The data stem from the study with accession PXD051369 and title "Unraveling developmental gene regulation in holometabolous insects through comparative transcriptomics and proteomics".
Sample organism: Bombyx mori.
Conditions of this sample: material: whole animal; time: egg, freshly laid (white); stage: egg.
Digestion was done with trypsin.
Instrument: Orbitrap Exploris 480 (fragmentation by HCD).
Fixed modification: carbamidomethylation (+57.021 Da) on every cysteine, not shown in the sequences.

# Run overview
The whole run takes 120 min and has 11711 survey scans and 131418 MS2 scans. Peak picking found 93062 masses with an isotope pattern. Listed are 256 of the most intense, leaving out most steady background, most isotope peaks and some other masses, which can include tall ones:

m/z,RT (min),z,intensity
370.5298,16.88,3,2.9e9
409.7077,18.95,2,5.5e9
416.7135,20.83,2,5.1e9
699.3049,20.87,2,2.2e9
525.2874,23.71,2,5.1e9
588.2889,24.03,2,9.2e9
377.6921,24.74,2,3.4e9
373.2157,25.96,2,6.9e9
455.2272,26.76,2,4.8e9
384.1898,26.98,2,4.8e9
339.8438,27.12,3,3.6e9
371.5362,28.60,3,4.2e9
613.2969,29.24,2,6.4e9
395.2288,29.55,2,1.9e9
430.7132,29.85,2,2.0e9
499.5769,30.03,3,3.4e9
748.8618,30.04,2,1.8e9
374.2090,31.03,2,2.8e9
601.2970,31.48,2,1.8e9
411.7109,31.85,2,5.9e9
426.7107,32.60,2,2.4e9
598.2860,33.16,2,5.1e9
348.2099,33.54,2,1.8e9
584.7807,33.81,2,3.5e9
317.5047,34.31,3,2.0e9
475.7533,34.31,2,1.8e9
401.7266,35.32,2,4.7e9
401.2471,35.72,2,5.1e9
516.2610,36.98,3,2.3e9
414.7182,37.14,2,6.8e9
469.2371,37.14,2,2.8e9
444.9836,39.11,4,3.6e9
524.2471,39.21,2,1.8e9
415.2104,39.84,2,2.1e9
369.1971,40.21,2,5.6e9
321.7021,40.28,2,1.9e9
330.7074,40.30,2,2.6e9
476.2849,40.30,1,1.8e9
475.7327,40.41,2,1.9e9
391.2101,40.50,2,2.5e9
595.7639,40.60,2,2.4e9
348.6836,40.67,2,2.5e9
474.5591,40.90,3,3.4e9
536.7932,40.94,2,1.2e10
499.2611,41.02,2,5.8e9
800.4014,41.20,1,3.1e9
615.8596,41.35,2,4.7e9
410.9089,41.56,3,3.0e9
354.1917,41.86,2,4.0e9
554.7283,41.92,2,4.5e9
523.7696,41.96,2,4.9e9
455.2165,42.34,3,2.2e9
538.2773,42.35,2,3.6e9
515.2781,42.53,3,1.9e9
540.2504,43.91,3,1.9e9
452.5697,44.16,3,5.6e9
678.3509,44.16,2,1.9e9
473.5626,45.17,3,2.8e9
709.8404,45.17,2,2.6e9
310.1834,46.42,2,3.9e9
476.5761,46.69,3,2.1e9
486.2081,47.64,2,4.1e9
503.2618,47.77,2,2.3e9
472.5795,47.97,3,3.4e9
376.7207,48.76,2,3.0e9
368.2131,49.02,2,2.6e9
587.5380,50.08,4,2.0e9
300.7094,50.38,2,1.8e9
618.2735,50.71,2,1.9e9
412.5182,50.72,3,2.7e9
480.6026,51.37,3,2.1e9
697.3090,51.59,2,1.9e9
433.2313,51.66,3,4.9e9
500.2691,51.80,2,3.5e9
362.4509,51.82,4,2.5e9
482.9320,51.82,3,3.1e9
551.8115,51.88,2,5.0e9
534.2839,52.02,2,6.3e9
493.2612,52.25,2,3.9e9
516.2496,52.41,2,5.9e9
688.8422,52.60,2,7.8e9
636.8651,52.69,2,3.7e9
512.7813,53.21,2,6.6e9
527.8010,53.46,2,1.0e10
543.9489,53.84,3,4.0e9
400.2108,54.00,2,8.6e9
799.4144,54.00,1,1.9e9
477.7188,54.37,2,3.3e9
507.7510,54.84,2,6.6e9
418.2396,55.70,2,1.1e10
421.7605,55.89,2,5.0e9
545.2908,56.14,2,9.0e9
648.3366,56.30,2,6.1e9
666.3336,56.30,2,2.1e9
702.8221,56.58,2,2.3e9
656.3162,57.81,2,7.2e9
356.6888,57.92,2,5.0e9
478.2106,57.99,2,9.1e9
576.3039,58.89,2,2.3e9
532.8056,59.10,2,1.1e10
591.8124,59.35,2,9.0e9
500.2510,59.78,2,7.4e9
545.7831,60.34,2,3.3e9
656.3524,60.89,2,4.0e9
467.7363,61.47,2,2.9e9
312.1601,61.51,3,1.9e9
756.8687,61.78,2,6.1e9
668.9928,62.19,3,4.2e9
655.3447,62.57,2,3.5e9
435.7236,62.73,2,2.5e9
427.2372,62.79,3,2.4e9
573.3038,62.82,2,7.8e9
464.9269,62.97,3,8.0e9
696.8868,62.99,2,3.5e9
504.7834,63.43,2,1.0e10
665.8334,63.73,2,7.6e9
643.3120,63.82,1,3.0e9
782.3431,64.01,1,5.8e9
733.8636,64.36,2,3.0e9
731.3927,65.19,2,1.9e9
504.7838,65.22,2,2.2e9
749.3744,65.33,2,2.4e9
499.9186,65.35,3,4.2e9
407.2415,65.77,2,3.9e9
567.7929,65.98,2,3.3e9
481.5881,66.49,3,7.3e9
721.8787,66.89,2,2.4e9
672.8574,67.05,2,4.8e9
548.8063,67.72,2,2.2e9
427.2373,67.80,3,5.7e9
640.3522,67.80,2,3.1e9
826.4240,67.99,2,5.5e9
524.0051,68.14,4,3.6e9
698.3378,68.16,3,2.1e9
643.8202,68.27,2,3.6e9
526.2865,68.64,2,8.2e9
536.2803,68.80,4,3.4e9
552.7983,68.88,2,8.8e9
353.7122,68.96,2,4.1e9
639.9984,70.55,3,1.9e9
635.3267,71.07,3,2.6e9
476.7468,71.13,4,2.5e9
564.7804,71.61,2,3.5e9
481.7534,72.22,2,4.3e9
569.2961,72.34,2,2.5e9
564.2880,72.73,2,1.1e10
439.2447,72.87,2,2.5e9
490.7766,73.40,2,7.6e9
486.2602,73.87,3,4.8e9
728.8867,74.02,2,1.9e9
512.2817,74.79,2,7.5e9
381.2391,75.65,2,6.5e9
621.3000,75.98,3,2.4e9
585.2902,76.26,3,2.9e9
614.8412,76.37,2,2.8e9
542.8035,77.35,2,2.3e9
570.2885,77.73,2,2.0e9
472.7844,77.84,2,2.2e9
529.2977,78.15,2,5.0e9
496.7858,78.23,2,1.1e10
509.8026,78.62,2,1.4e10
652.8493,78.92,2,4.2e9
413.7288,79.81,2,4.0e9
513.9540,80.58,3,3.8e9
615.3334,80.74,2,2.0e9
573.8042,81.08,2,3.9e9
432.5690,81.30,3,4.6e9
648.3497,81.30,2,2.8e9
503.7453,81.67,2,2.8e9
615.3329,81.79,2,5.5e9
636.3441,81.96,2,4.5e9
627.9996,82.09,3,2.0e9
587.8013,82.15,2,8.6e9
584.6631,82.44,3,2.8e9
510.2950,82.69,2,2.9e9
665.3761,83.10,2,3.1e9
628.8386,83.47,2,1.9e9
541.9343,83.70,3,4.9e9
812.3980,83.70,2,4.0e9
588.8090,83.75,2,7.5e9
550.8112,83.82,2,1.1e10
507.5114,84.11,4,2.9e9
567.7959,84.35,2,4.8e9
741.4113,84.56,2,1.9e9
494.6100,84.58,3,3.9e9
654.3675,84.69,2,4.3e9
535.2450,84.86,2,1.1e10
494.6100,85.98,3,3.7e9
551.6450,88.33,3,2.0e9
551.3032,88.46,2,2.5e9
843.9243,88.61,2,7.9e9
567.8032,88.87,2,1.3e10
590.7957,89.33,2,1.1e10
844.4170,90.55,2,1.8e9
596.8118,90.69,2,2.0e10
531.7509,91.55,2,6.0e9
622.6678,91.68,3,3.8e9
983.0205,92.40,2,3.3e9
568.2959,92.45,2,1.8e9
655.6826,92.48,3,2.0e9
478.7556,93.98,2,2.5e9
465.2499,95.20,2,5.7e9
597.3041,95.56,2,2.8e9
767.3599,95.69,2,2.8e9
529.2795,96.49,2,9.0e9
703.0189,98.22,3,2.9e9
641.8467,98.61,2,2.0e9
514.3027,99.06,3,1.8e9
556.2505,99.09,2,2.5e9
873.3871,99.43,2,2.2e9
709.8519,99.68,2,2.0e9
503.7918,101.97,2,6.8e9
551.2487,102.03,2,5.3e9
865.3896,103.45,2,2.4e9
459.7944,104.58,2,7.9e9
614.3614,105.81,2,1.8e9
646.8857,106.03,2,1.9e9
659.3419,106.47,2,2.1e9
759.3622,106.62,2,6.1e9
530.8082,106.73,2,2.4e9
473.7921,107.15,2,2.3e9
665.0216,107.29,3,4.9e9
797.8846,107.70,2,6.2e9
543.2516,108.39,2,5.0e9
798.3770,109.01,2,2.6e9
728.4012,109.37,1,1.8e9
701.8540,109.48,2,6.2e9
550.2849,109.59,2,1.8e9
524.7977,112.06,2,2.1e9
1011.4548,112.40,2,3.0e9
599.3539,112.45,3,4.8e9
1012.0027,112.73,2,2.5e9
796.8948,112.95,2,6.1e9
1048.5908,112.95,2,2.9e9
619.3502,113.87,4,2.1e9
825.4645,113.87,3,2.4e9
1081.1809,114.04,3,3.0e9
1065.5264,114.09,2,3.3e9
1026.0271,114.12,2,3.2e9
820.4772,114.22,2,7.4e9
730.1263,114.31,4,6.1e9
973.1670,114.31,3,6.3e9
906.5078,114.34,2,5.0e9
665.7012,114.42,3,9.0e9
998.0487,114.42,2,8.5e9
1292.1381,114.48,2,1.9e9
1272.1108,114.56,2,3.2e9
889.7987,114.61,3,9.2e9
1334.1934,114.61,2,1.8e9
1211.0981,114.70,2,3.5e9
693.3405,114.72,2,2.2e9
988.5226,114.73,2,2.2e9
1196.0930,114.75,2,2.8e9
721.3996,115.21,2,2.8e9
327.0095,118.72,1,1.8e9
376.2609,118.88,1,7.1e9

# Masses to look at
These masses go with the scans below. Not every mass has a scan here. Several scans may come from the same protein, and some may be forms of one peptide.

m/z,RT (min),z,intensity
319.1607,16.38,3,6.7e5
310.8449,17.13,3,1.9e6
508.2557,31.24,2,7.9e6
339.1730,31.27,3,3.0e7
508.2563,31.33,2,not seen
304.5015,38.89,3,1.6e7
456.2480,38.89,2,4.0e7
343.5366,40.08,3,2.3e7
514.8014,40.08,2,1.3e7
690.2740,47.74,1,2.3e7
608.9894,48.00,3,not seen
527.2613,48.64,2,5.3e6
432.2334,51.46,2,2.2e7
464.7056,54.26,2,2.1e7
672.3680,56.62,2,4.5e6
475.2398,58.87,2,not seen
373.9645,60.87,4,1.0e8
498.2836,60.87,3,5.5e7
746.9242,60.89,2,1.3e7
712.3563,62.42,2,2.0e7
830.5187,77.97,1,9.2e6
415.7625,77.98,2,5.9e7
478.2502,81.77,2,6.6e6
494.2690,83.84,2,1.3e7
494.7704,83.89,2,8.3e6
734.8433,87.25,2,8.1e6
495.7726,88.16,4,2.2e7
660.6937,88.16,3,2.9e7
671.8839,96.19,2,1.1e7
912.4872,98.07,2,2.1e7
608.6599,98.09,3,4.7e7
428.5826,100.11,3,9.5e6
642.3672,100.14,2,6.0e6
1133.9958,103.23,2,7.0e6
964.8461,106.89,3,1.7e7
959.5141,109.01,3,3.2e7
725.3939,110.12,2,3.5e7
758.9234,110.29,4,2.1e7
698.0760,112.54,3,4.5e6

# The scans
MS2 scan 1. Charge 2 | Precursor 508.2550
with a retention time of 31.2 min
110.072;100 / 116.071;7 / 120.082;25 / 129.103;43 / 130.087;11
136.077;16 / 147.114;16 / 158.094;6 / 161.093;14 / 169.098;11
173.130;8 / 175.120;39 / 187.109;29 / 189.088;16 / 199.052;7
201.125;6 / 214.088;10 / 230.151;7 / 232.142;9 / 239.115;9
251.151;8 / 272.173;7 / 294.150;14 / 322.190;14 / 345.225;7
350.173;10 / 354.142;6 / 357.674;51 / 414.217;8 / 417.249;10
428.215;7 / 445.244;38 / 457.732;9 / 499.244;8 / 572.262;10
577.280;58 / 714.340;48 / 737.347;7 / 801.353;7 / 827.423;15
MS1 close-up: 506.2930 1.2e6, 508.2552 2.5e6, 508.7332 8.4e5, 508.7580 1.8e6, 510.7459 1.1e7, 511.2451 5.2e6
Matches:
- TSLHCIER (confidence 99%)
Protein: carnitine O-palmitoyltransferase (101737109, A0A8R2AIX3)
Ion assignments:
110.072: imm H
158.094: y1-NH3
161.093: a2
173.130: int SL-CO
175.120: y1
189.088: b2
201.125: int SL
251.151: int LH
357.674: y5²⁺
414.217: y6²⁺
417.249: y3
457.732: y7²⁺
577.280: y4
714.340: y5
827.423: y6

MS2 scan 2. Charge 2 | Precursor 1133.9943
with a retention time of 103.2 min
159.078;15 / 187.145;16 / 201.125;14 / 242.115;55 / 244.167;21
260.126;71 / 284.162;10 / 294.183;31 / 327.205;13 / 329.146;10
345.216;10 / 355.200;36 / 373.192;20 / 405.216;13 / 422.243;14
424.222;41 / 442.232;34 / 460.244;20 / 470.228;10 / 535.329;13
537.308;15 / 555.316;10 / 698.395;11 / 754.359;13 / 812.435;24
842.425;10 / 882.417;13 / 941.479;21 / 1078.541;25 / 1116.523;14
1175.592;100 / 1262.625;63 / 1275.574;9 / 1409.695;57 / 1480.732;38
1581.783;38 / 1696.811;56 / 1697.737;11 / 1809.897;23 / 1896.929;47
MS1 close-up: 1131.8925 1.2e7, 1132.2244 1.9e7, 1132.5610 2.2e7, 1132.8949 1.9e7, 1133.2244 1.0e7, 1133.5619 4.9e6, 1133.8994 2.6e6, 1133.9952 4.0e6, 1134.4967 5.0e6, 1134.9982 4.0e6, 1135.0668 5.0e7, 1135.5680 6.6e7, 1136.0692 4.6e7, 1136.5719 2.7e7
Matches:
- AAFTVSLDDMEYGYDETDPK (confidence 60%)
- another sequence or form (confidence 40%)
Protein: carnitine O-palmitoyltransferase (101737109, A0A8R2AIX3), if the peptide is right
Ion assignments:
244.167: y2
373.192: b4-H2O
442.232: y4-H2O
460.244: y4

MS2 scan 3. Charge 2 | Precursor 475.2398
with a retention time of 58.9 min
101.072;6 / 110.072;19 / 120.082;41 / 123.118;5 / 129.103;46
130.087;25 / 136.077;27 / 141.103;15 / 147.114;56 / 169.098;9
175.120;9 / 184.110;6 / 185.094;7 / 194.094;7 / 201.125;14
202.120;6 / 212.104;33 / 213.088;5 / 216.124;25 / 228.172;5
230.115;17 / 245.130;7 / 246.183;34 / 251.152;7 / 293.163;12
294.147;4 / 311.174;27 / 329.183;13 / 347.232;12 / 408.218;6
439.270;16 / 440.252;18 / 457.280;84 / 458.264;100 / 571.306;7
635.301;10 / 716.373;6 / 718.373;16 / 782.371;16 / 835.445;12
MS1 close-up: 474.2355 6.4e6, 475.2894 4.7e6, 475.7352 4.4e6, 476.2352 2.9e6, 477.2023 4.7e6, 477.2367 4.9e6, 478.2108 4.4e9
Matches:
- DIQLMDSK (confidence 30%)
- another sequence or form (confidence 70%)
Protein: L-2-hydroxyglutarate dehydrogenase, mitochondrial (A0A8R1WM49), if the peptide is right
Ion assignments:
101.072: imm Q
129.103: y1-H2O
130.087: y1-NH3
147.114: y1
201.125: a2
329.183: a3

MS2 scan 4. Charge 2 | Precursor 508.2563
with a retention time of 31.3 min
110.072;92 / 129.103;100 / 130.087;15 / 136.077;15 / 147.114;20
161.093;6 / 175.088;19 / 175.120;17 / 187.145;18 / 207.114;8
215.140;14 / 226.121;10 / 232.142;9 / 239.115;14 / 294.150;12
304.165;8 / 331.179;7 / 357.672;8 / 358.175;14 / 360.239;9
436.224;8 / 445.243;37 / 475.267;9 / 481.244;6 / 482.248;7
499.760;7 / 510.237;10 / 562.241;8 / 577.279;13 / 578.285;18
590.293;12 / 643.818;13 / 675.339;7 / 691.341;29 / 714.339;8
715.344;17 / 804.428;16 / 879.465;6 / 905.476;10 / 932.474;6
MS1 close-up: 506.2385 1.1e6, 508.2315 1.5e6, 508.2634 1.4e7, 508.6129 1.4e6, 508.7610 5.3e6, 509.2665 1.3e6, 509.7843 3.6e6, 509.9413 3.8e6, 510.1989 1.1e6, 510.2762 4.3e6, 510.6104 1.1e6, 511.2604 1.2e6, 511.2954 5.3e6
The same precursor as scan 1 and at about the same time. Recurring here: scan 1's y1, y4, y5 and y5²⁺.
Matches:
- TSLHCIER (confidence 95%)
Protein: carnitine O-palmitoyltransferase (101737109, A0A8R2AIX3)
Ion assignments:
110.072: imm H
161.093: a2
175.120: y1
304.165: y2
357.672: y5²⁺
577.279: y4
714.339: y5

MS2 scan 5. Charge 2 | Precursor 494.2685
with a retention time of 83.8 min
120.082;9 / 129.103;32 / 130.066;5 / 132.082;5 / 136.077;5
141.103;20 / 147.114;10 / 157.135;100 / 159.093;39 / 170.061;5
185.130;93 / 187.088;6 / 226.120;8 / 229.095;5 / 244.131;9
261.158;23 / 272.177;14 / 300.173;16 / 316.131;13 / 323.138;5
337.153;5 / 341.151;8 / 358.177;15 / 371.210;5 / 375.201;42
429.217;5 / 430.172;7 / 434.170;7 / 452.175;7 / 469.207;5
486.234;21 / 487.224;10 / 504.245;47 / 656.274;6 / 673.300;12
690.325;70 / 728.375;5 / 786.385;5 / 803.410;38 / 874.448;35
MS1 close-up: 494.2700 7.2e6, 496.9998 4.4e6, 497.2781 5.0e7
Matches:
- IADFGLSHK (confidence 60%)
- another sequence or form (confidence 40%)
Protein: receptor protein-tyrosine kinase (100527944, E3VLC1), if the peptide is right
Ion assignments:
120.082: imm F
129.103: y1-H2O
147.114: y1
157.135: a2
185.130: b2
371.210: y3
429.217: b4-H2O
486.234: b5-H2O
504.245: b5
786.385: y7-NH3
803.410: y7
874.448: y8

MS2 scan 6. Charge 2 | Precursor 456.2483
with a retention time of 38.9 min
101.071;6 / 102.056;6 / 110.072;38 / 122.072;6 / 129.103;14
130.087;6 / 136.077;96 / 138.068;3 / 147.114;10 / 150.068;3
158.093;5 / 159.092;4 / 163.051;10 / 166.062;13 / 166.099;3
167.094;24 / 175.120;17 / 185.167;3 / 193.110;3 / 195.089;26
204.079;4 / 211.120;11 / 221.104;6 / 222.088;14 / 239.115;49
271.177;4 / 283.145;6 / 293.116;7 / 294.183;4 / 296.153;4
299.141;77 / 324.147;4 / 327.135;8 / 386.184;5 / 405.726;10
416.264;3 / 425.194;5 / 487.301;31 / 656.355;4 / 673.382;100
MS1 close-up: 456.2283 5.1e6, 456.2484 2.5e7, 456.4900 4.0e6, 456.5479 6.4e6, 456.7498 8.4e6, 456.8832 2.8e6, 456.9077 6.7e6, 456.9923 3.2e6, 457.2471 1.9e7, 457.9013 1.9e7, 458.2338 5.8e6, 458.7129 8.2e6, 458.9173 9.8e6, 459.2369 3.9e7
Matches:
- THWAQIR (confidence 99%)
Protein: carnitine O-palmitoyltransferase (101737109, A0A8R2AIX3)
Ion assignments:
101.071: imm Q
110.072: imm H
158.093: y1-NH3
159.092: imm W
175.120: y1
211.120: a2
221.104: b2-H2O
239.115: b2
271.177: y2-NH3
296.153: int HW-CO
324.147: int HW
386.184: int WAQ
405.726: y6²⁺
416.264: y3
425.194: b3
487.301: y4
656.355: y5-NH3
673.382: y5

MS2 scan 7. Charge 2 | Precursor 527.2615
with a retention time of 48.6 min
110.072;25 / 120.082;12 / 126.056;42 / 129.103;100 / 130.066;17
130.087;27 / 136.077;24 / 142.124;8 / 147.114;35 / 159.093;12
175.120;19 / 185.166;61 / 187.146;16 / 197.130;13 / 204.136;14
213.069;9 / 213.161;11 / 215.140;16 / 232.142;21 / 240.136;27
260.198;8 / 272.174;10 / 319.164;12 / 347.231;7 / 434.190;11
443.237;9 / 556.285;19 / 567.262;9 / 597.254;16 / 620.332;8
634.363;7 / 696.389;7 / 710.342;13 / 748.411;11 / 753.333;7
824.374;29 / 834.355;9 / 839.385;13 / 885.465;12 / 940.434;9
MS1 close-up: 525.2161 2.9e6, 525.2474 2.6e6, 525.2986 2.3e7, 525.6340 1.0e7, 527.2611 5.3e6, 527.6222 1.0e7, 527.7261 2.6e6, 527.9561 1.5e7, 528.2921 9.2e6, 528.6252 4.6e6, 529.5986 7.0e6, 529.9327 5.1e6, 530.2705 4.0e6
Matches:
- LTELYDDGK (confidence 99%)
Protein: NADP-dependent oxidoreductase domain-containing protein (A0A8R2AVL1)
Ion assignments:
129.103: y1-H2O
130.087: y1-NH3
136.077: imm Y
147.114: y1
187.146: a2
197.130: b2-H2O
204.136: y2
215.140: b2
319.164: y3
434.190: y4
597.254: y5
620.332: b5
710.342: y6
839.385: y7
940.434: y8

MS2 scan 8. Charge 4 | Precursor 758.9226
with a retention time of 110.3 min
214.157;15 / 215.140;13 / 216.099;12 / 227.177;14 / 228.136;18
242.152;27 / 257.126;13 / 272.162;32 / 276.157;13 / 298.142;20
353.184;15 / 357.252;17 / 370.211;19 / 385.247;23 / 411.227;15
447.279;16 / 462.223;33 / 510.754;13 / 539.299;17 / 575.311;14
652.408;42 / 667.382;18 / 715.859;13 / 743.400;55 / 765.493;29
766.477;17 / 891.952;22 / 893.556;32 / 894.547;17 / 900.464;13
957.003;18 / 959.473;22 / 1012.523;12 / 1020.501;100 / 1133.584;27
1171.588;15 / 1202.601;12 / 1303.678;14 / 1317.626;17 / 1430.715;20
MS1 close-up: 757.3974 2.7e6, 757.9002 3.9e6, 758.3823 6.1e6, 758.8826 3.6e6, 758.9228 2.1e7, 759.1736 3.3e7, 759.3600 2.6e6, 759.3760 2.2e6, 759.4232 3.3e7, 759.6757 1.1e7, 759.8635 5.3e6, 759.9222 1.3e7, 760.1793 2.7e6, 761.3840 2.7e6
Matches:
- LLKPAEIQVQIQQILDDKSEPAIGEEK (confidence 99%)
Protein: carnitine O-palmitoyltransferase (101737109, A0A8R2AIX3)
Ion assignments:
214.157: int IQ-CO
227.177: b2
228.136: int QV
242.152: int IQ
257.126: int QQ
276.157: y2
298.142: int PAE
370.211: int QIQ
411.227: int PAEI
447.279: b8²⁺
462.223: y4
575.311: y5
652.408: b6
715.859: y13²⁺
743.400: y7
765.493: b7
891.952: y16-NH3²⁺
893.556: b8
900.464: y16²⁺
957.003: y17²⁺
959.473: y9
1012.523: y18-NH3²⁺
1202.601: y11
1317.626: y12
1430.715: y13

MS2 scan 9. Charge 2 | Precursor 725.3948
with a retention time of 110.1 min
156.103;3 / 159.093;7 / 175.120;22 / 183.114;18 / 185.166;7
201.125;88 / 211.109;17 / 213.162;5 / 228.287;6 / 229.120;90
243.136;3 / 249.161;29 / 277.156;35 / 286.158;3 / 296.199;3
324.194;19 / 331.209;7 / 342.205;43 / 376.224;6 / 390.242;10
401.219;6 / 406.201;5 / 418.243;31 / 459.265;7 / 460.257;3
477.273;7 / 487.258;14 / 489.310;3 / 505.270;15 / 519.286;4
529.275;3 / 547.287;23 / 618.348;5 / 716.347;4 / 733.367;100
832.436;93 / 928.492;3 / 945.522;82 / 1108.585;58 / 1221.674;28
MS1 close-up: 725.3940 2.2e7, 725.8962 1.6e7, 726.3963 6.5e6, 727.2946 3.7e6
Matches:
- EVLYLVWESGVR (confidence 99%)
Protein: carnitine O-palmitoyltransferase (101737109, A0A8R2AIX3)
Ion assignments:
159.093: imm W
175.120: y1
185.166: int VL-CO
201.125: a2
211.109: b2-H2O
213.162: int VL
229.120: b2
249.161: int LY-CO
277.156: int LY
286.158: int VW
324.194: b3-H2O
331.209: y3
342.205: b3
376.224: int VLY
390.242: int LYL
401.219: y4-NH3
418.243: y4
477.273: a4
487.258: b4-H2O
489.310: int VLYL
505.270: b4
529.275: y5-H2O
547.287: y5
618.348: b5
716.347: y6-NH3
733.367: y6
832.436: y7
928.492: y8-NH3
945.522: y8
1108.585: y9
1221.674: y10

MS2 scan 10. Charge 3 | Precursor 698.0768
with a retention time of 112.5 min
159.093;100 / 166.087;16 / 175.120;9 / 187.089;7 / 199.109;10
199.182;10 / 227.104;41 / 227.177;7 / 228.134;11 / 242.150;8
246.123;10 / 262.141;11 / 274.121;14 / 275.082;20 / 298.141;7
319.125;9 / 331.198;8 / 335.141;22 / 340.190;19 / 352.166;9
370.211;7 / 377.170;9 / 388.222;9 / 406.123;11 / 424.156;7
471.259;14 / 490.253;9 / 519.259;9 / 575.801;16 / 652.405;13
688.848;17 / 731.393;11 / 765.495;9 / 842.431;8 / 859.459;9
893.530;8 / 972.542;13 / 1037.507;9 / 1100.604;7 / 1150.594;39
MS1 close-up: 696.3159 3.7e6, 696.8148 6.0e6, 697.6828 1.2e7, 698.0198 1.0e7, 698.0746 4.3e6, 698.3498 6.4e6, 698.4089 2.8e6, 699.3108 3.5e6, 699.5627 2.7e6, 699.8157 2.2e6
Against scan 8, the neutral mass is about 940.45 Da lighter. The peaks in common include that scan's b2, b6 and b7. Moved by the same mass: scan 8's y11 to 262.141 (y2 here), y12 to 377.170 (y3 here), y13 to 490.253 (y4 here).
Matches:
- LLKPAEIQVQIQQILDDK (confidence 99%)
Protein: carnitine O-palmitoyltransferase (101737109, A0A8R2AIX3)
Ion assignments:
199.182: a2
227.177: b2
262.141: y2
298.141: int PAE
370.211: int QIQ
377.170: y3
490.253: y4
652.405: b6
731.393: y6
765.495: b7
842.431: y7-NH3
859.459: y7
972.542: y8
1100.604: y9

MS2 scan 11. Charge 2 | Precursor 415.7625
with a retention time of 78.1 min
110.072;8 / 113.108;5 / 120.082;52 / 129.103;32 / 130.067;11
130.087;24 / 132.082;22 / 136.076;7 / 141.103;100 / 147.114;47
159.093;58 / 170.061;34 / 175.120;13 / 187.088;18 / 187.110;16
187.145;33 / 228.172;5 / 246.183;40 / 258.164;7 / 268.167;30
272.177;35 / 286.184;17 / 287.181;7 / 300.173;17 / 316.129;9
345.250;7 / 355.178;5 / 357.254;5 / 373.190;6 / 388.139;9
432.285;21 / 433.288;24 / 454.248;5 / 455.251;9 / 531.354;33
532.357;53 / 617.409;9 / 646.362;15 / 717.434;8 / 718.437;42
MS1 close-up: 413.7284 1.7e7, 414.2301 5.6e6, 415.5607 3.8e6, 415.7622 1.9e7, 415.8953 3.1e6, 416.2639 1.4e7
Matches:
- LWVSVVK (confidence 99%)
Protein: carnitine O-palmitoyltransferase (101737109, A0A8R2AIX3)
Ion assignments:
129.103: y1-H2O
130.087: y1-NH3
147.114: y1
159.093: imm W
228.172: y2-H2O
246.183: y2
272.177: a2
300.173: b2
345.250: y3
355.178: int WVS-H2O
373.190: int WVS
432.285: y4
531.354: y5
717.434: y6

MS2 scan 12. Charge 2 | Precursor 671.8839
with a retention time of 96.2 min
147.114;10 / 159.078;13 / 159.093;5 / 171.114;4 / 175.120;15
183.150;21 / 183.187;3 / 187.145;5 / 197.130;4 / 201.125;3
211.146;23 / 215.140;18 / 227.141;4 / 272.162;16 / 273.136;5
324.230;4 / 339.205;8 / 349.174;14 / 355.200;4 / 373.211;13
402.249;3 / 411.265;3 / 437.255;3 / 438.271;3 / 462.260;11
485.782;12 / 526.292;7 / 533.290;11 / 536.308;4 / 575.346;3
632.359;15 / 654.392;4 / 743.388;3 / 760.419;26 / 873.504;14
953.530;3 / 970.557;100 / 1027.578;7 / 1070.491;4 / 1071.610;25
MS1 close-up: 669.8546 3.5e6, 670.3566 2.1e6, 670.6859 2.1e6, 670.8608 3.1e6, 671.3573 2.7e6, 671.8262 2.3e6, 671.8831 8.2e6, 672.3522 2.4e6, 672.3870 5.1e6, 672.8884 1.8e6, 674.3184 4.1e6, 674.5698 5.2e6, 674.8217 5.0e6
Matches:
- SAITPLQVMQVR (confidence 99%)
Protein: L-2-hydroxyglutarate dehydrogenase, mitochondrial (A0A8R1WM49)
Ion assignments:
159.078: b2
175.120: y1
183.150: int PL-CO
187.145: int IT-CO
197.130: int IT-H2O
211.146: int PL
215.140: int IT
272.162: b3
339.205: int PLQ
355.200: b4-H2O
373.211: b4
402.249: y3
437.255: y7²⁺
438.271: int PLQV
485.782: y8²⁺
533.290: y4
536.308: y9²⁺
632.359: y5
743.388: y6-NH3
760.419: y6
873.504: y7
953.530: y8-NH3
970.557: y8
1071.610: y9

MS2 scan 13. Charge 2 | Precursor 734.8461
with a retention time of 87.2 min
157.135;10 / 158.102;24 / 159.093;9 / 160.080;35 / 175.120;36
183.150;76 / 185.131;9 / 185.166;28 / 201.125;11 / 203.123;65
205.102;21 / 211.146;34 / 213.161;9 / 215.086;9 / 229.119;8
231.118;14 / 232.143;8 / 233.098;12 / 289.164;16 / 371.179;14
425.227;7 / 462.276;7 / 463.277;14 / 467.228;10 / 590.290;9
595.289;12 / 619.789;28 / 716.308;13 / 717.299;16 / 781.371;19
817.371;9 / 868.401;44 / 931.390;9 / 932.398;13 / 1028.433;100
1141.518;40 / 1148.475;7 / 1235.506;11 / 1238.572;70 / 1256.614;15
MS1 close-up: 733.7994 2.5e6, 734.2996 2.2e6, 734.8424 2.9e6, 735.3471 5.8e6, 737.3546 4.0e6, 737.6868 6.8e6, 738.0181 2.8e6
Matches:
- MVPLCSWQYER (confidence 99%)
Protein: carnitine O-palmitoyltransferase (101737109, A0A8R2AIX3)
Ion assignments:
159.093: imm W
175.120: y1
183.150: int PL-CO
203.123: a2
211.146: int PL
231.118: b2
371.179: int PLC
467.228: y3
595.289: y4
619.789: y9²⁺
781.371: y5
868.401: y6
1028.433: y7
1141.518: y8
1238.572: y9

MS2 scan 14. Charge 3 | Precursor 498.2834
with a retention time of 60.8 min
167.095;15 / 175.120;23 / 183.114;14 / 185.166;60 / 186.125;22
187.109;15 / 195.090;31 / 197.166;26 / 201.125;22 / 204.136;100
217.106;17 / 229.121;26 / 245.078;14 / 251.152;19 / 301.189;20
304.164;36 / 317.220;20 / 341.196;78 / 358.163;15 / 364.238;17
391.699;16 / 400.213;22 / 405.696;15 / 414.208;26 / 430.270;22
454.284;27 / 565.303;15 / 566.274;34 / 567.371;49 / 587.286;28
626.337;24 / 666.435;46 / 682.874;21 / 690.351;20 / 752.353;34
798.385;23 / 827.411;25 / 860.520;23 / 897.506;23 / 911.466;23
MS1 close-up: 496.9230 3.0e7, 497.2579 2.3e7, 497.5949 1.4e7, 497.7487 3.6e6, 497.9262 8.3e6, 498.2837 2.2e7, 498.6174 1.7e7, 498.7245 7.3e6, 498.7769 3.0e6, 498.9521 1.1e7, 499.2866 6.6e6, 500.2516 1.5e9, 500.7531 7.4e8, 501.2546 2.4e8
Matches:
- KLDEFGHVLLHGK (confidence 99%)
Protein: carnitine O-palmitoyltransferase (101737109, A0A8R2AIX3)
Ion assignments:
167.095: int GH-CO
186.125: y2-H2O
187.109: y2-NH3
195.090: int GH
201.125: int LD-CO
204.136: y2
229.121: int LD
245.078: int DE
251.152: int LH
341.196: y3
358.163: int LDE
364.238: int LLH
405.696: b7-NH3²⁺
414.208: b7²⁺
454.284: y4
567.371: y5
626.337: y11²⁺
666.435: y6
682.874: y12²⁺
690.351: b6
827.411: b7
860.520: y8

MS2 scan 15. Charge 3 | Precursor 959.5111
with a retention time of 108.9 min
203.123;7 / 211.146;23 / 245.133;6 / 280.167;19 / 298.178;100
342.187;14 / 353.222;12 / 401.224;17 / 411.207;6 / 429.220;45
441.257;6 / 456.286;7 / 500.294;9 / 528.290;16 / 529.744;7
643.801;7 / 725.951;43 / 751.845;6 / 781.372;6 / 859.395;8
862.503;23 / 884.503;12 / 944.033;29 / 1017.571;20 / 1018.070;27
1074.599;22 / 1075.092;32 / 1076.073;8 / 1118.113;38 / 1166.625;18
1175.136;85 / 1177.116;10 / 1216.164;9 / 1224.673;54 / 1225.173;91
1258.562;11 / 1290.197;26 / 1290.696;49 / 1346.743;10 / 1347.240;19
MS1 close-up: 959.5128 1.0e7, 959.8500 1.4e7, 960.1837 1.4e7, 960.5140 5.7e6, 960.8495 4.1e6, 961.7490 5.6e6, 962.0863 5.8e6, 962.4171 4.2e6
Matches:
- SPLMVNSNFYGTDAILLRPTQIQAAR (confidence 90%)
Protein: carnitine O-palmitoyltransferase (101737109, A0A8R2AIX3)
Ion assignments:
211.146: int PL
245.133: int LM
280.167: b3-H2O
298.178: b3
342.187: int PLM
401.224: a4
411.207: b4-H2O
429.220: b4
441.257: int PLMV
500.294: a5
528.290: b5
725.951: y13²⁺
862.503: y16²⁺
884.503: y8
944.033: y17²⁺
1017.571: y18²⁺
1018.070: y18²⁺+i
1074.599: y19²⁺
1075.092: y19²⁺+i
1118.113: y20²⁺
1166.625: y21-NH3²⁺
1175.136: y21²⁺
1216.164: y22-NH3²⁺
1224.673: y22²⁺
1225.173: y22²⁺+i
1290.197: y23²⁺
1290.696: y23²⁺+i
1346.743: y24²⁺
1347.240: y24²⁺+i

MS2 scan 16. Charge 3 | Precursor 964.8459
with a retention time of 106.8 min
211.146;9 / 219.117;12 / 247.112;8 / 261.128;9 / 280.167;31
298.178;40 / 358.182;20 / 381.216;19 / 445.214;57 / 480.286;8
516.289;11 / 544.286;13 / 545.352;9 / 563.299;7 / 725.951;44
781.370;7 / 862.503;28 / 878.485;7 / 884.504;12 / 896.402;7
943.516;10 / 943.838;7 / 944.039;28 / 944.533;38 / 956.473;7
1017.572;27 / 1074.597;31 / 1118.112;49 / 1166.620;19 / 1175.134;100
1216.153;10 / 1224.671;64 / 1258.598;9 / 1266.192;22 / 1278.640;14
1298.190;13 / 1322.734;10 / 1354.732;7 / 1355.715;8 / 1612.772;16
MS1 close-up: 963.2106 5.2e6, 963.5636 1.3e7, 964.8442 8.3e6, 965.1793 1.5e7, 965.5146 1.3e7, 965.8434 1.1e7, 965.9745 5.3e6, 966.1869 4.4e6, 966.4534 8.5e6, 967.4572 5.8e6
Against scan 15, this peptide measures about 16.00 Da heavier. Recurring here: scan 15's y13²⁺, y16²⁺, y17²⁺, y18²⁺, y19²⁺, y20²⁺, y21²⁺ and y22²⁺. Shifted by that mass, divided by the ion's charge: that scan's b4 to 445.214, b5 to 544.286, y23²⁺ to 1298.190, y24²⁺ to 1354.732.
Matches:
- SPLM(ox)VNSNFYGTDAILLRPTQIQAAR (confidence 90%)
Protein: carnitine O-palmitoyltransferase (101737109, A0A8R2AIX3)
Ion assignments:
211.146: int PL
219.117: int M(ox)V-CO
247.112: int M(ox)V
261.128: int LM(ox)
280.167: b3-H2O
298.178: b3
358.182: int PLM(ox)
381.216: b4-CH4SO
445.214: b4
480.286: b5-CH4SO
516.289: a5
544.286: b5
725.951: y13²⁺
862.503: y16²⁺
884.504: y8
943.516: p-CH4SO³⁺
944.039: y17²⁺
944.533: y17²⁺+i
1017.572: y18²⁺
1074.597: y19²⁺
1118.112: y20²⁺
1166.620: y21-NH3²⁺
1175.134: y21²⁺
1216.153: y22-NH3²⁺
1224.671: y22²⁺
1266.192: y23-CH4SO²⁺
1298.190: y23²⁺
1322.734: y24-CH4SO²⁺
1354.732: y24²⁺

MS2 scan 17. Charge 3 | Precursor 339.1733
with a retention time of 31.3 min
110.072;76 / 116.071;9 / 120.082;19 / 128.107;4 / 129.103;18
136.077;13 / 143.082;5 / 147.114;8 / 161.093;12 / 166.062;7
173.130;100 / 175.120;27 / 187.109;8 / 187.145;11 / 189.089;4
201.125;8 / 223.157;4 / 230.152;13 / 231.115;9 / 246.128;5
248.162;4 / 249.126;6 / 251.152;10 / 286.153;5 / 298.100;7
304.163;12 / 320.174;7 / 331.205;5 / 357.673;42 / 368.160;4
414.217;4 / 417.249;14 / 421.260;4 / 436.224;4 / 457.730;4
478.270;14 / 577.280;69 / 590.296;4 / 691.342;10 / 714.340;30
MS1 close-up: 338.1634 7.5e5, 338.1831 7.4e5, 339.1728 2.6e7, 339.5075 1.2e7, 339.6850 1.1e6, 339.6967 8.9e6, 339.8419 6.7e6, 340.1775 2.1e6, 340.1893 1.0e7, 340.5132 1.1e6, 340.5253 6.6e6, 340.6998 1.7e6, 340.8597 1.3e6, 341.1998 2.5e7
The same neutral mass as scan 4, at another charge and at about the same time. Recurring here: that scan's y1, y2, y4, y5 and y5²⁺.
Matches:
- TSLHCIER (confidence 99%)
Protein: carnitine O-palmitoyltransferase (101737109, A0A8R2AIX3)
Ion assignments:
110.072: imm H
161.093: a2
173.130: int SL-CO
175.120: y1
189.089: b2
201.125: int SL
223.157: int LH-CO
251.152: int LH
286.153: y2-H2O
298.100: int HC
304.163: y2
357.673: y5²⁺
414.217: y6²⁺
417.249: y3
457.730: y7²⁺
577.280: y4
714.340: y5

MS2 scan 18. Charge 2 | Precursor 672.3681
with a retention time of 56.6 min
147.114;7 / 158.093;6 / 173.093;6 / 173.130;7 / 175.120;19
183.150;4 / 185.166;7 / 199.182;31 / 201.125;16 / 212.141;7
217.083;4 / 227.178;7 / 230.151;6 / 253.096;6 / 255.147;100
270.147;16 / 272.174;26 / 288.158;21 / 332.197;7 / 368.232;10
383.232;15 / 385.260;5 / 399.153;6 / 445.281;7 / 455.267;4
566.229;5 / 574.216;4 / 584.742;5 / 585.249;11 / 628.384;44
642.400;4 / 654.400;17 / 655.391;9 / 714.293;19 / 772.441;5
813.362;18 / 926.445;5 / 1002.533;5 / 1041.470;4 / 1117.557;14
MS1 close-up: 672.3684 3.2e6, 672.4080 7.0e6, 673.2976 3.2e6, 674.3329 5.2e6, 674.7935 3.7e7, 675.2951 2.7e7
Matches:
- IIDTENNVINAK (confidence 99%)
Protein: L-2-hydroxyglutarate dehydrogenase, mitochondrial (A0A8R1WM49)
Ion assignments:
147.114: y1
199.182: a2
201.125: y2-NH3
227.178: b2
332.197: y3
445.281: y4
772.441: y7
1002.533: y9
1117.557: y10

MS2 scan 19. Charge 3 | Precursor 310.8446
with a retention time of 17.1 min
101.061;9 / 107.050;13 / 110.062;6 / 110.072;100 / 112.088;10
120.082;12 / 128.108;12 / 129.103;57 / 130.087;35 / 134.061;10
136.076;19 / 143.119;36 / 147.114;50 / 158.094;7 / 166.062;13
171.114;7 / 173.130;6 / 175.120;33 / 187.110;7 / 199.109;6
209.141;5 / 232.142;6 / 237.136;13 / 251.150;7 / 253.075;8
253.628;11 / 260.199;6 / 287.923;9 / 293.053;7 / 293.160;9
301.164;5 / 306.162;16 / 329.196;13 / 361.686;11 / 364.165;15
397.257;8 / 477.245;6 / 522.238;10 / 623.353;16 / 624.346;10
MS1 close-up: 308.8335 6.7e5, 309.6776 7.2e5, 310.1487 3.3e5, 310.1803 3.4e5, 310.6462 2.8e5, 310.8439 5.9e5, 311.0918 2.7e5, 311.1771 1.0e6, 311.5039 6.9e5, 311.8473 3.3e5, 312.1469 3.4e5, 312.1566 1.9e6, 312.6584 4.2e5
Matches:
- AVHPEHIK (confidence 99%)
Protein: NADP-dependent oxidoreductase domain-containing protein (A0A8R2AVL1)
Ion assignments:
110.072: imm H
129.103: y1-H2O
130.087: y1-NH3
143.119: a2
147.114: y1
171.114: b2
209.141: int VH-CO
237.136: int VH
251.150: int HI
260.199: y2
364.165: int HPE
397.257: y3
623.353: y5

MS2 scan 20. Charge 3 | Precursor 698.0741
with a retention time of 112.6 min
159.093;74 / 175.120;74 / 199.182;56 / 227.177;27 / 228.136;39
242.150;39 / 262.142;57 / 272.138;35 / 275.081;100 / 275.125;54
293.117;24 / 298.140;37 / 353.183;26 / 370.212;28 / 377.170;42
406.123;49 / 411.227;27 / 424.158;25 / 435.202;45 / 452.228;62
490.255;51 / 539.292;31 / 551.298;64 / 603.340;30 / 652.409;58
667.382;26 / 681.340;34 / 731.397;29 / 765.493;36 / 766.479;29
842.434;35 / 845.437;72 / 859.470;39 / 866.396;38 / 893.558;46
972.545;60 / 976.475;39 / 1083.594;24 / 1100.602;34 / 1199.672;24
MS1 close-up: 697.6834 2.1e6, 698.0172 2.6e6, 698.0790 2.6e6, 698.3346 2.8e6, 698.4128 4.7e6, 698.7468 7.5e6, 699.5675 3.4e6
The same precursor as scan 10 and at about the same time. Shared peaks include scan 10's b6, b7, y2, y3, y4, y6, y8 and y9.
Matches:
- LLKPAEIQVQIQQILDDK (confidence 99%)
Protein: carnitine O-palmitoyltransferase (101737109, A0A8R2AIX3)
Ion assignments:
199.182: a2
227.177: b2
262.142: y2
298.140: int PAE
370.212: int QIQ
377.170: y3
411.227: int PAEI
490.255: y4
603.340: y5
652.409: b6
731.397: y6
765.493: b7
842.434: y7-NH3
893.558: b8
972.545: y8
1100.602: y9
1199.672: y10

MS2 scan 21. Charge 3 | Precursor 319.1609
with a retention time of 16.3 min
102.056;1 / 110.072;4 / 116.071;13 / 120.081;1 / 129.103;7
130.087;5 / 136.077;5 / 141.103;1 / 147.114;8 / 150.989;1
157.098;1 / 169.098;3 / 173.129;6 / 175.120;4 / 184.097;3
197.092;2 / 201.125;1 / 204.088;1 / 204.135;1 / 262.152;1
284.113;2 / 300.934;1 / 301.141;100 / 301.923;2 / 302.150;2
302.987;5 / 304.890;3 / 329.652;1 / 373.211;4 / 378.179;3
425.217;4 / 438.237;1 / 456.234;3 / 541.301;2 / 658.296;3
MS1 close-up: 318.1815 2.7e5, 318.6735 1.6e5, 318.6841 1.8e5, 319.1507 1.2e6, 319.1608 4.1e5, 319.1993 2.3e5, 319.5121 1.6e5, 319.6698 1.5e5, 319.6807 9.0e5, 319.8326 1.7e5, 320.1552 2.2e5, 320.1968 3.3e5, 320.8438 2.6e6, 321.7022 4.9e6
Matches:
- LSPSDHGSR (confidence 90%)
Protein: NADP-dependent oxidoreductase domain-containing protein (A0A8R2AVL1)
Ion assignments:
110.072: imm H
173.129: a2
175.120: y1
201.125: b2
262.152: y2
302.150: y3-NH3
329.652: y6²⁺
378.179: y7²⁺
456.234: y4
658.296: y6

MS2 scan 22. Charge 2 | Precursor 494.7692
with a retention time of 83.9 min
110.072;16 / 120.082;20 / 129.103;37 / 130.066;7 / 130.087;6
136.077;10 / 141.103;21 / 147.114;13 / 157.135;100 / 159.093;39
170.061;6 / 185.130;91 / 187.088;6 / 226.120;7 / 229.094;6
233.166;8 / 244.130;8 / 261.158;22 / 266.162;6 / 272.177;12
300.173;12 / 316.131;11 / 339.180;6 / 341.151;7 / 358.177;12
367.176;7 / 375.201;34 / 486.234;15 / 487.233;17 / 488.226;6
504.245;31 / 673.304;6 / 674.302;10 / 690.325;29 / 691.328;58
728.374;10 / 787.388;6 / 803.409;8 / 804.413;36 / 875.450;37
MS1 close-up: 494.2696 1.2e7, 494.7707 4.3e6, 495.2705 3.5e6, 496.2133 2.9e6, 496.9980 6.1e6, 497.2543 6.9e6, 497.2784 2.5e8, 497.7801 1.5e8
Matches:
- IAQNPFGNK (confidence 25%)
- IADFGLSHK with an M+1 precursor (confidence 20%)
- another sequence or form (confidence 55%)
Ion assignments for the leading candidate:
120.082: imm F
129.103: y1-H2O
130.087: y1-NH3
147.114: y1
157.135: a2
185.130: b2
244.130: y2-NH3
261.158: y2
487.233: int QNPF
728.374: b7
787.388: y7-NH3
804.413: y7
875.450: y8

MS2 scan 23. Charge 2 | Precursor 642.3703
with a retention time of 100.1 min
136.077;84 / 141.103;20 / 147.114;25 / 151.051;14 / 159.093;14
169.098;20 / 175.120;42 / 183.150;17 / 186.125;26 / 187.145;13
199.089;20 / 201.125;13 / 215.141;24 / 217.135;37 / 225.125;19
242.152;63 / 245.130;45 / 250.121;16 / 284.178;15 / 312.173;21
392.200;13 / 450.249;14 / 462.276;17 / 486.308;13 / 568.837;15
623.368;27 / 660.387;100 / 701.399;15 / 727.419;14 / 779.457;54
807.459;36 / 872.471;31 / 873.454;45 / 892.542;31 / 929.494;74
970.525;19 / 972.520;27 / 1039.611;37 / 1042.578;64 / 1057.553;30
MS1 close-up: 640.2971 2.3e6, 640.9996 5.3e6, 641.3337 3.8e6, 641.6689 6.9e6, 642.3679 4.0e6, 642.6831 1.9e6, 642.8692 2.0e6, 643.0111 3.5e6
Matches:
- FPFLGVHLTPR (confidence 99%)
Protein: L-2-hydroxyglutarate dehydrogenase, mitochondrial (A0A8R1WM49)
Ion assignments:
175.120: y1
217.135: a2
245.130: b2
392.200: b3
486.308: y4
568.837: y10²⁺
623.368: y5
779.457: y7
892.542: y8
1039.611: y9

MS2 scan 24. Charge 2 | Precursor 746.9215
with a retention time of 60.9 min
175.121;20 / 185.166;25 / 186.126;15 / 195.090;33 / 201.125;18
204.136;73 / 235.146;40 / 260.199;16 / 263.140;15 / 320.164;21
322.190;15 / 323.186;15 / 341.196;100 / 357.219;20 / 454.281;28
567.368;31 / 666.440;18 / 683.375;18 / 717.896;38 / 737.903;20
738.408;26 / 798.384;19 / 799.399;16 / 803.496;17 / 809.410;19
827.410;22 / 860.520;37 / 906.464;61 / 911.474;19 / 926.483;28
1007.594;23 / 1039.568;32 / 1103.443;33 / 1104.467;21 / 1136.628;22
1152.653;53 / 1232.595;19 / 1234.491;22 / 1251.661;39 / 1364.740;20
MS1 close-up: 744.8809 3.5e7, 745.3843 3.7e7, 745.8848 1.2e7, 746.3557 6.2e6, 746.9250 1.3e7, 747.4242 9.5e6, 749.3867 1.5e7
Same neutral mass as scan 14, at another charge and at about the same time. Recurring here: that scan's b7, y2, y3, y4, y5, y6 and y8.
Matches:
- KLDEFGHVLLHGK (confidence 99%)
Protein: carnitine O-palmitoyltransferase (101737109, A0A8R2AIX3)
Ion assignments:
186.126: y2-H2O
195.090: int GH
204.136: y2
323.186: y3-H2O
341.196: y3
357.219: b3
454.281: y4
567.368: y5
666.440: y6
738.408: p-NH3²⁺
803.496: y7
809.410: b7-H2O
827.410: b7
860.520: y8
926.483: b8
1007.594: y9
1039.568: b9
1136.628: y10
1152.653: b10
1251.661: y11
1364.740: y12

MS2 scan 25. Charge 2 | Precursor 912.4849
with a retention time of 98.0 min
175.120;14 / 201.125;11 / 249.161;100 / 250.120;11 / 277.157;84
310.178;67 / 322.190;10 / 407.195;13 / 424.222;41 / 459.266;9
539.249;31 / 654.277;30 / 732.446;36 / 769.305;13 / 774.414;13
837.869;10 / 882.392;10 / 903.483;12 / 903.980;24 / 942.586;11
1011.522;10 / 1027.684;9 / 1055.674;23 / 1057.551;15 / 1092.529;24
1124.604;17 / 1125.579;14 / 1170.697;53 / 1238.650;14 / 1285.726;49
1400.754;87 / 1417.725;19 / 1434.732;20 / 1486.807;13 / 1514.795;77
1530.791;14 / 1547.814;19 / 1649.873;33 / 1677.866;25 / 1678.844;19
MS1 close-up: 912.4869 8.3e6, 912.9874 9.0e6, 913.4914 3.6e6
Matches:
- YLLSVRPLLDN(deam)DNYK (confidence 99%)
Protein: carnitine O-palmitoyltransferase (101737109, A0A8R2AIX3)
Ion assignments:
201.125: int LS
249.161: a2
277.157: b2
310.178: y2
407.195: y3-NH3
424.222: y3
459.266: b4-H2O
539.249: y4
654.277: y5
732.446: b6
769.305: y6
774.414: y13²⁺
882.392: y7
903.483: p-H2O²⁺
903.980: p-NH3²⁺
942.586: b8
1055.674: b9
1092.529: y9
1170.697: b10
1285.726: b11
1400.754: b12
1434.732: y12
1486.807: a13
1514.795: b13
1530.791: y13-NH3
1547.814: y13
1649.873: a14
1677.866: b14

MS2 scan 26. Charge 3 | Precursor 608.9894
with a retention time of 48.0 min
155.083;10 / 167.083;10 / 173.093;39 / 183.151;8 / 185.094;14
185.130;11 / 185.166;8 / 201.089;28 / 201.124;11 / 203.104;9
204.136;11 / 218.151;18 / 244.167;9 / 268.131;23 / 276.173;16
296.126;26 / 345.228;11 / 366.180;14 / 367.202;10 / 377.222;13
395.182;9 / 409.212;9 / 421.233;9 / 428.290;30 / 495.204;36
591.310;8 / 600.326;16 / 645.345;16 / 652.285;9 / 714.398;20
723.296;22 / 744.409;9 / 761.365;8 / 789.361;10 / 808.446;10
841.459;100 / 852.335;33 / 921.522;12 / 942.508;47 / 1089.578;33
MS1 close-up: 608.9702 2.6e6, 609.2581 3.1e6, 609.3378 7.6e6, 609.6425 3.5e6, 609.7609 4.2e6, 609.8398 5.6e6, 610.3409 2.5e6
Matches:
- LVHYQDSSHIVVYHK (confidence 60%)
- another sequence or form (confidence 40%)
Protein: carnitine O-palmitoyltransferase (101737109, A0A8R2AIX3), if the peptide is right
Ion assignments:
185.166: a2

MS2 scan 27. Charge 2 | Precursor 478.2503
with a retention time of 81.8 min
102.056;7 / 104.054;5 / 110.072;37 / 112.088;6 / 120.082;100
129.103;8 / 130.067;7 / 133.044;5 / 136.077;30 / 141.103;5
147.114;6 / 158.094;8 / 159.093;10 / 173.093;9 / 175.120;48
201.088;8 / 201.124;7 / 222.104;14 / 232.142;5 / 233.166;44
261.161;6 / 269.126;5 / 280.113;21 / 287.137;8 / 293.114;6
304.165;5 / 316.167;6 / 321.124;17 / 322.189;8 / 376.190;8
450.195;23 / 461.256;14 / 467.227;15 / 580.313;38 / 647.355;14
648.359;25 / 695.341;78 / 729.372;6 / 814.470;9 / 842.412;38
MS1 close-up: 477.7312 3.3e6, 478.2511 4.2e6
Matches:
- LFDLYER (confidence 99%)
Protein: L-2-hydroxyglutarate dehydrogenase, mitochondrial (A0A8R1WM49)
Ion assignments:
102.056: imm E
112.088: imm R-NH3
120.082: imm F
136.077: imm Y
158.094: y1-NH3
175.120: y1
233.166: a2
261.161: b2
287.137: y2-NH3
293.114: int YE
304.165: y2
376.190: b3
467.227: y3
580.313: y4
695.341: y5
842.412: y6

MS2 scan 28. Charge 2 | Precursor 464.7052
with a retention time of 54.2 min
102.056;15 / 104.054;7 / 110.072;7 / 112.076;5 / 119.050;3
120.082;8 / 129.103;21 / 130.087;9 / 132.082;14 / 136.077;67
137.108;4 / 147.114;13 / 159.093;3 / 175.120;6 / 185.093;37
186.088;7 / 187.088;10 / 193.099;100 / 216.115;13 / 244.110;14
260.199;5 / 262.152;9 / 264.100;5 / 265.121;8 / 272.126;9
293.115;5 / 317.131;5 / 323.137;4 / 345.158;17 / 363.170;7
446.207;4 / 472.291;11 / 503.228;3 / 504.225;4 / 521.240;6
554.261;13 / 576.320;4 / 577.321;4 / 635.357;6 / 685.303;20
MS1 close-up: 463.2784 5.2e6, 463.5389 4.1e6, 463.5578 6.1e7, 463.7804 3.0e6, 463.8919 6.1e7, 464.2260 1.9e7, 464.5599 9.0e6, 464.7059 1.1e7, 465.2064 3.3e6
Matches:
- GWMYESR (confidence 90%)
Protein: carnitine O-palmitoyltransferase (101737109, A0A8R2AIX3)
Ion assignments:
102.056: imm E
104.054: imm M
136.077: imm Y
159.093: imm W
175.120: y1
216.115: a2
244.110: b2
262.152: y2
554.261: y4
685.303: y5

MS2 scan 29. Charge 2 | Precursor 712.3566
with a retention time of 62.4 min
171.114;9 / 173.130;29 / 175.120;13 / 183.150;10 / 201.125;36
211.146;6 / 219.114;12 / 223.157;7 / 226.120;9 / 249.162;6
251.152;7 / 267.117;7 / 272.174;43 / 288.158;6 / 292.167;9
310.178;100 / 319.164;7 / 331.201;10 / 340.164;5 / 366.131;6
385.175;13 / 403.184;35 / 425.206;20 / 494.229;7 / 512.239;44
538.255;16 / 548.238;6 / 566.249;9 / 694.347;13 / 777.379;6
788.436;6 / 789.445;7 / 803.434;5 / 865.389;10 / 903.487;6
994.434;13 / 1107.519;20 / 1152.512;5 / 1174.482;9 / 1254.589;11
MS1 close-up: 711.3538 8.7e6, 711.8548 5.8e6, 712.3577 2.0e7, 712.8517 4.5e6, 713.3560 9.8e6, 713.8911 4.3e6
Matches:
- YIQEITSADVER (confidence 60%)
- another sequence or form (confidence 40%)
Protein: L-2-hydroxyglutarate dehydrogenase, mitochondrial (A0A8R1WM49), if the peptide is right
Ion assignments:
175.120: y1
249.162: a2
777.379: y7

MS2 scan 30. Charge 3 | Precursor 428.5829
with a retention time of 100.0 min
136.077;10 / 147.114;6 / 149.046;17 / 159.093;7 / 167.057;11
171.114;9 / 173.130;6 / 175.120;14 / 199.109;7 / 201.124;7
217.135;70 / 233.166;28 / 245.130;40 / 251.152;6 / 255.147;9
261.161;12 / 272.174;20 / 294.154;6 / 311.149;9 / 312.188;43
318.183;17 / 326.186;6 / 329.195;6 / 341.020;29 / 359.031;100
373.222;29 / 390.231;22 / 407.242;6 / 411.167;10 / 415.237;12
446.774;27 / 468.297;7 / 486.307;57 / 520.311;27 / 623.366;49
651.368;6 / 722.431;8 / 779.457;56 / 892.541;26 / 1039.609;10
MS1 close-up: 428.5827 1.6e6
The same neutral mass as scan 23, at another charge and at about the same time. Recurring here: scan 23's b2, y1, y4, y5, y7, y8 and y9.
Matches:
- FPFLGVHLTPR (confidence 99%)
Protein: L-2-hydroxyglutarate dehydrogenase, mitochondrial (A0A8R1WM49)
Ion assignments:
171.114: int LG
175.120: y1
199.109: int TP
217.135: a2
233.166: int FL-CO
245.130: b2
251.152: int HL
255.147: y2-NH3
261.161: int FL
272.174: y2
312.188: y5²⁺
318.183: int FLG
373.222: y3
390.231: y7²⁺
407.242: int LGVH
415.237: int PFLG
446.774: y8²⁺
468.297: y4-H2O
486.307: y4
520.311: y9²⁺
623.366: y5
651.368: int PFLGVH
722.431: y6
779.457: y7
892.541: y8
1039.609: y9

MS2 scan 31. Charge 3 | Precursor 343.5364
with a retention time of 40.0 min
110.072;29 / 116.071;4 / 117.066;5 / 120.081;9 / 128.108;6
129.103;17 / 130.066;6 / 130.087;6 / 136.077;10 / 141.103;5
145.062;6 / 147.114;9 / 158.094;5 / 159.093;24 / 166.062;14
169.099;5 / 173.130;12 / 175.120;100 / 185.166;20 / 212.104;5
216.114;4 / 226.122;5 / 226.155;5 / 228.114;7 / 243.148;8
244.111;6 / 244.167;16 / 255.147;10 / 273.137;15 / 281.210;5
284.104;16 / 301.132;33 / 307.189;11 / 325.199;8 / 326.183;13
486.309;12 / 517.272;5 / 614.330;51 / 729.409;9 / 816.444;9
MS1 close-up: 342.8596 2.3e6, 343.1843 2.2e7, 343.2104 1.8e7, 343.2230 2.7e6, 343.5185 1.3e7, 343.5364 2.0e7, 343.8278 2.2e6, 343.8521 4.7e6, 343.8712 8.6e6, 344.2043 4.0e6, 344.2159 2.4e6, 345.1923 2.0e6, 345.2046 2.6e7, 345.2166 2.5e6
Matches:
- VLSGWNKPK (confidence 99%)
Protein: carnitine O-palmitoyltransferase (101737109, A0A8R2AIX3)
Ion assignments:
129.103: y1-H2O
130.087: y1-NH3
147.114: y1
159.093: imm W
185.166: a2
226.155: y2-H2O
244.167: y2
486.309: y4
729.409: y6
816.444: y7

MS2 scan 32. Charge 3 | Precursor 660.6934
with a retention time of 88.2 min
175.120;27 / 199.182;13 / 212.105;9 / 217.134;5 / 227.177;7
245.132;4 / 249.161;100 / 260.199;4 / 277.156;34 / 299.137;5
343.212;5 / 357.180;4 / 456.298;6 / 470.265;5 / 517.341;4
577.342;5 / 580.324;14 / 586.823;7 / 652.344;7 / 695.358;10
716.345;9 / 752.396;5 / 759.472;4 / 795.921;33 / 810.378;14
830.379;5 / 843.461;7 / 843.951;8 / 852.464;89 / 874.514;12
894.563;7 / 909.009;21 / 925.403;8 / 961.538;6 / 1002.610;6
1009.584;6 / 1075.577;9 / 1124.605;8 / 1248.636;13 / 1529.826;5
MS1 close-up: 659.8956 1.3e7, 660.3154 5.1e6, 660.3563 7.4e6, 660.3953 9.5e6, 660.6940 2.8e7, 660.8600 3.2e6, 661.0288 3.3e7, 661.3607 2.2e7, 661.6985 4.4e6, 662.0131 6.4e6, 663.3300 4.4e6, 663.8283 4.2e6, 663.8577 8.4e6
Compared with scan 25, this peptide measures about 156.10 Da heavier. Recurring here: scan 25's b2. Shifted by that mass: scan 25's y3 to 580.324 (y4 here), y4 to 695.358 (y5 here), y5 to 810.378 (y6 here), y6 to 925.403 (y7 here), y9 to 1248.636 (y10 here).
Matches:
- YLLSVRPLLDN(deam)DNYKR (confidence 99%)
Protein: carnitine O-palmitoyltransferase (101737109, A0A8R2AIX3)
Ion assignments:
175.120: y1
199.182: int LL-CO
227.177: int LL
249.161: a2
277.156: b2
343.212: int SVR
456.298: int LSVR
577.342: b10-NH3²⁺
580.324: y4
695.358: y5
752.396: y12²⁺
795.921: y13²⁺
810.378: y6
843.461: y14-H2O²⁺
843.951: y14-NH3²⁺
852.464: y14²⁺
909.009: y15²⁺
925.403: y7
1248.636: y10

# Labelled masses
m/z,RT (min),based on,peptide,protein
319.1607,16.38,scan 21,LSPSDHGSR,NADP-dependent oxidoreductase domain-containing protein (A0A8R2AVL1)
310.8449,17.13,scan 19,AVHPEHIK,NADP-dependent oxidoreductase domain-containing protein (A0A8R2AVL1)
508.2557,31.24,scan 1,TSLHCIER,carnitine O-palmitoyltransferase (A0A8R2AIX3)
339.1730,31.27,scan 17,TSLHCIER,carnitine O-palmitoyltransferase (A0A8R2AIX3)
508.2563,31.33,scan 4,TSLHCIER,carnitine O-palmitoyltransferase (A0A8R2AIX3)
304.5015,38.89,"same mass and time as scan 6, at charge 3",THWAQIR,carnitine O-palmitoyltransferase (A0A8R2AIX3)
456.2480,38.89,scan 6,THWAQIR,carnitine O-palmitoyltransferase (A0A8R2AIX3)
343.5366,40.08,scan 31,VLSGWNKPK,carnitine O-palmitoyltransferase (A0A8R2AIX3)
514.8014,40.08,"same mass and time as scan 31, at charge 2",VLSGWNKPK,carnitine O-palmitoyltransferase (A0A8R2AIX3)
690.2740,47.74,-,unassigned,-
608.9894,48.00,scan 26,LVHYQDSSHIVVYHK (uncertain),"carnitine O-palmitoyltransferase (A0A8R2AIX3), if the peptide is right"
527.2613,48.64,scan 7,LTELYDDGK,NADP-dependent oxidoreductase domain-containing protein (A0A8R2AVL1)
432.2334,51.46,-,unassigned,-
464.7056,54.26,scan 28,GWMYESR,carnitine O-palmitoyltransferase (A0A8R2AIX3)
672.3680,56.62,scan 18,IIDTENNVINAK,"L-2-hydroxyglutarate dehydrogenase, mitochondrial (A0A8R1WM49)"
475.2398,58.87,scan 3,DIQLMDSK (only a guess),"L-2-hydroxyglutarate dehydrogenase, mitochondrial (A0A8R1WM49), if the peptide is right"
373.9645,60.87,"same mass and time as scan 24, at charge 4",KLDEFGHVLLHGK,carnitine O-palmitoyltransferase (A0A8R2AIX3)
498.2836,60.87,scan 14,KLDEFGHVLLHGK,carnitine O-palmitoyltransferase (A0A8R2AIX3)
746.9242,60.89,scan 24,KLDEFGHVLLHGK,carnitine O-palmitoyltransferase (A0A8R2AIX3)
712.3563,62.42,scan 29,YIQEITSADVER (uncertain),"L-2-hydroxyglutarate dehydrogenase, mitochondrial (A0A8R1WM49), if the peptide is right"
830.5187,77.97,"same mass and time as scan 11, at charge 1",LWVSVVK,carnitine O-palmitoyltransferase (A0A8R2AIX3)
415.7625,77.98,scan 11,LWVSVVK,carnitine O-palmitoyltransferase (A0A8R2AIX3)
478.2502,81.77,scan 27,LFDLYER,"L-2-hydroxyglutarate dehydrogenase, mitochondrial (A0A8R1WM49)"
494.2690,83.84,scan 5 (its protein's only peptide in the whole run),IADFGLSHK (uncertain),"receptor protein-tyrosine kinase (E3VLC1), if the peptide is right (rests on one peptide)"
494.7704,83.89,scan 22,IAQNPFGNK (only a guess),-
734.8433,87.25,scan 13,MVPLCSWQYER,carnitine O-palmitoyltransferase (A0A8R2AIX3)
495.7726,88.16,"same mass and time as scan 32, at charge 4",YLLSVRPLLDN(deam)DNYKR,carnitine O-palmitoyltransferase (A0A8R2AIX3)
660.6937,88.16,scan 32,YLLSVRPLLDN(deam)DNYKR,carnitine O-palmitoyltransferase (A0A8R2AIX3)
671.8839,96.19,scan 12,SAITPLQVMQVR,"L-2-hydroxyglutarate dehydrogenase, mitochondrial (A0A8R1WM49)"
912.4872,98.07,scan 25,YLLSVRPLLDN(deam)DNYK,carnitine O-palmitoyltransferase (A0A8R2AIX3)
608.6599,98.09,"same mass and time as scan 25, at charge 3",YLLSVRPLLDN(deam)DNYK,carnitine O-palmitoyltransferase (A0A8R2AIX3)
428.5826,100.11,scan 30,FPFLGVHLTPR,"L-2-hydroxyglutarate dehydrogenase, mitochondrial (A0A8R1WM49)"
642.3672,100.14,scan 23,FPFLGVHLTPR,"L-2-hydroxyglutarate dehydrogenase, mitochondrial (A0A8R1WM49)"
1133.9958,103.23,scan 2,AAFTVSLDDMEYGYDETDPK (uncertain),"carnitine O-palmitoyltransferase (A0A8R2AIX3), if the peptide is right"
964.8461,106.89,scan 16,SPLM(ox)VNSNFYGTDAILLRPTQIQAAR,carnitine O-palmitoyltransferase (A0A8R2AIX3)
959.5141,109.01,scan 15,SPLMVNSNFYGTDAILLRPTQIQAAR,carnitine O-palmitoyltransferase (A0A8R2AIX3)
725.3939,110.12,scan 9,EVLYLVWESGVR,carnitine O-palmitoyltransferase (A0A8R2AIX3)
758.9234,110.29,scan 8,LLKPAEIQVQIQQILDDKSEPAIGEEK,carnitine O-palmitoyltransferase (A0A8R2AIX3)
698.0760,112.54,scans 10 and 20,LLKPAEIQVQIQQILDDK,carnitine O-palmitoyltransferase (A0A8R2AIX3)

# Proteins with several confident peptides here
- Scans 1, 4, 6, 8, 9, 10, 11, 13, 14, 15, 16, 17, 20, 24, 25, 28, 31 and 32: 13 peptides of carnitine O-palmitoyltransferase (101737109, A0A8R2AIX3). These scans cover residues 26-37, 130-136, 148-163, 186-201, 246-271, 299-309, 352-378, 388-394, 405-412 and 433-445 of its 778 residues. Scans 2 and 26 may belong here too.
- Scans 7, 19 and 21: 3 peptides of NADP-dependent oxidoreductase domain-containing protein (A0A8R2AVL1). These scans cover residues 87-95, 143-151 and 256-263 of its 298 residues.
- Scans 12, 18, 23, 27 and 30: 4 peptides of L-2-hydroxyglutarate dehydrogenase, mitochondrial (A0A8R1WM49). These scans cover residues 138-144, 223-234, 289-299 and 356-367 of its 446 residues. Scans 3 and 29 may belong here too.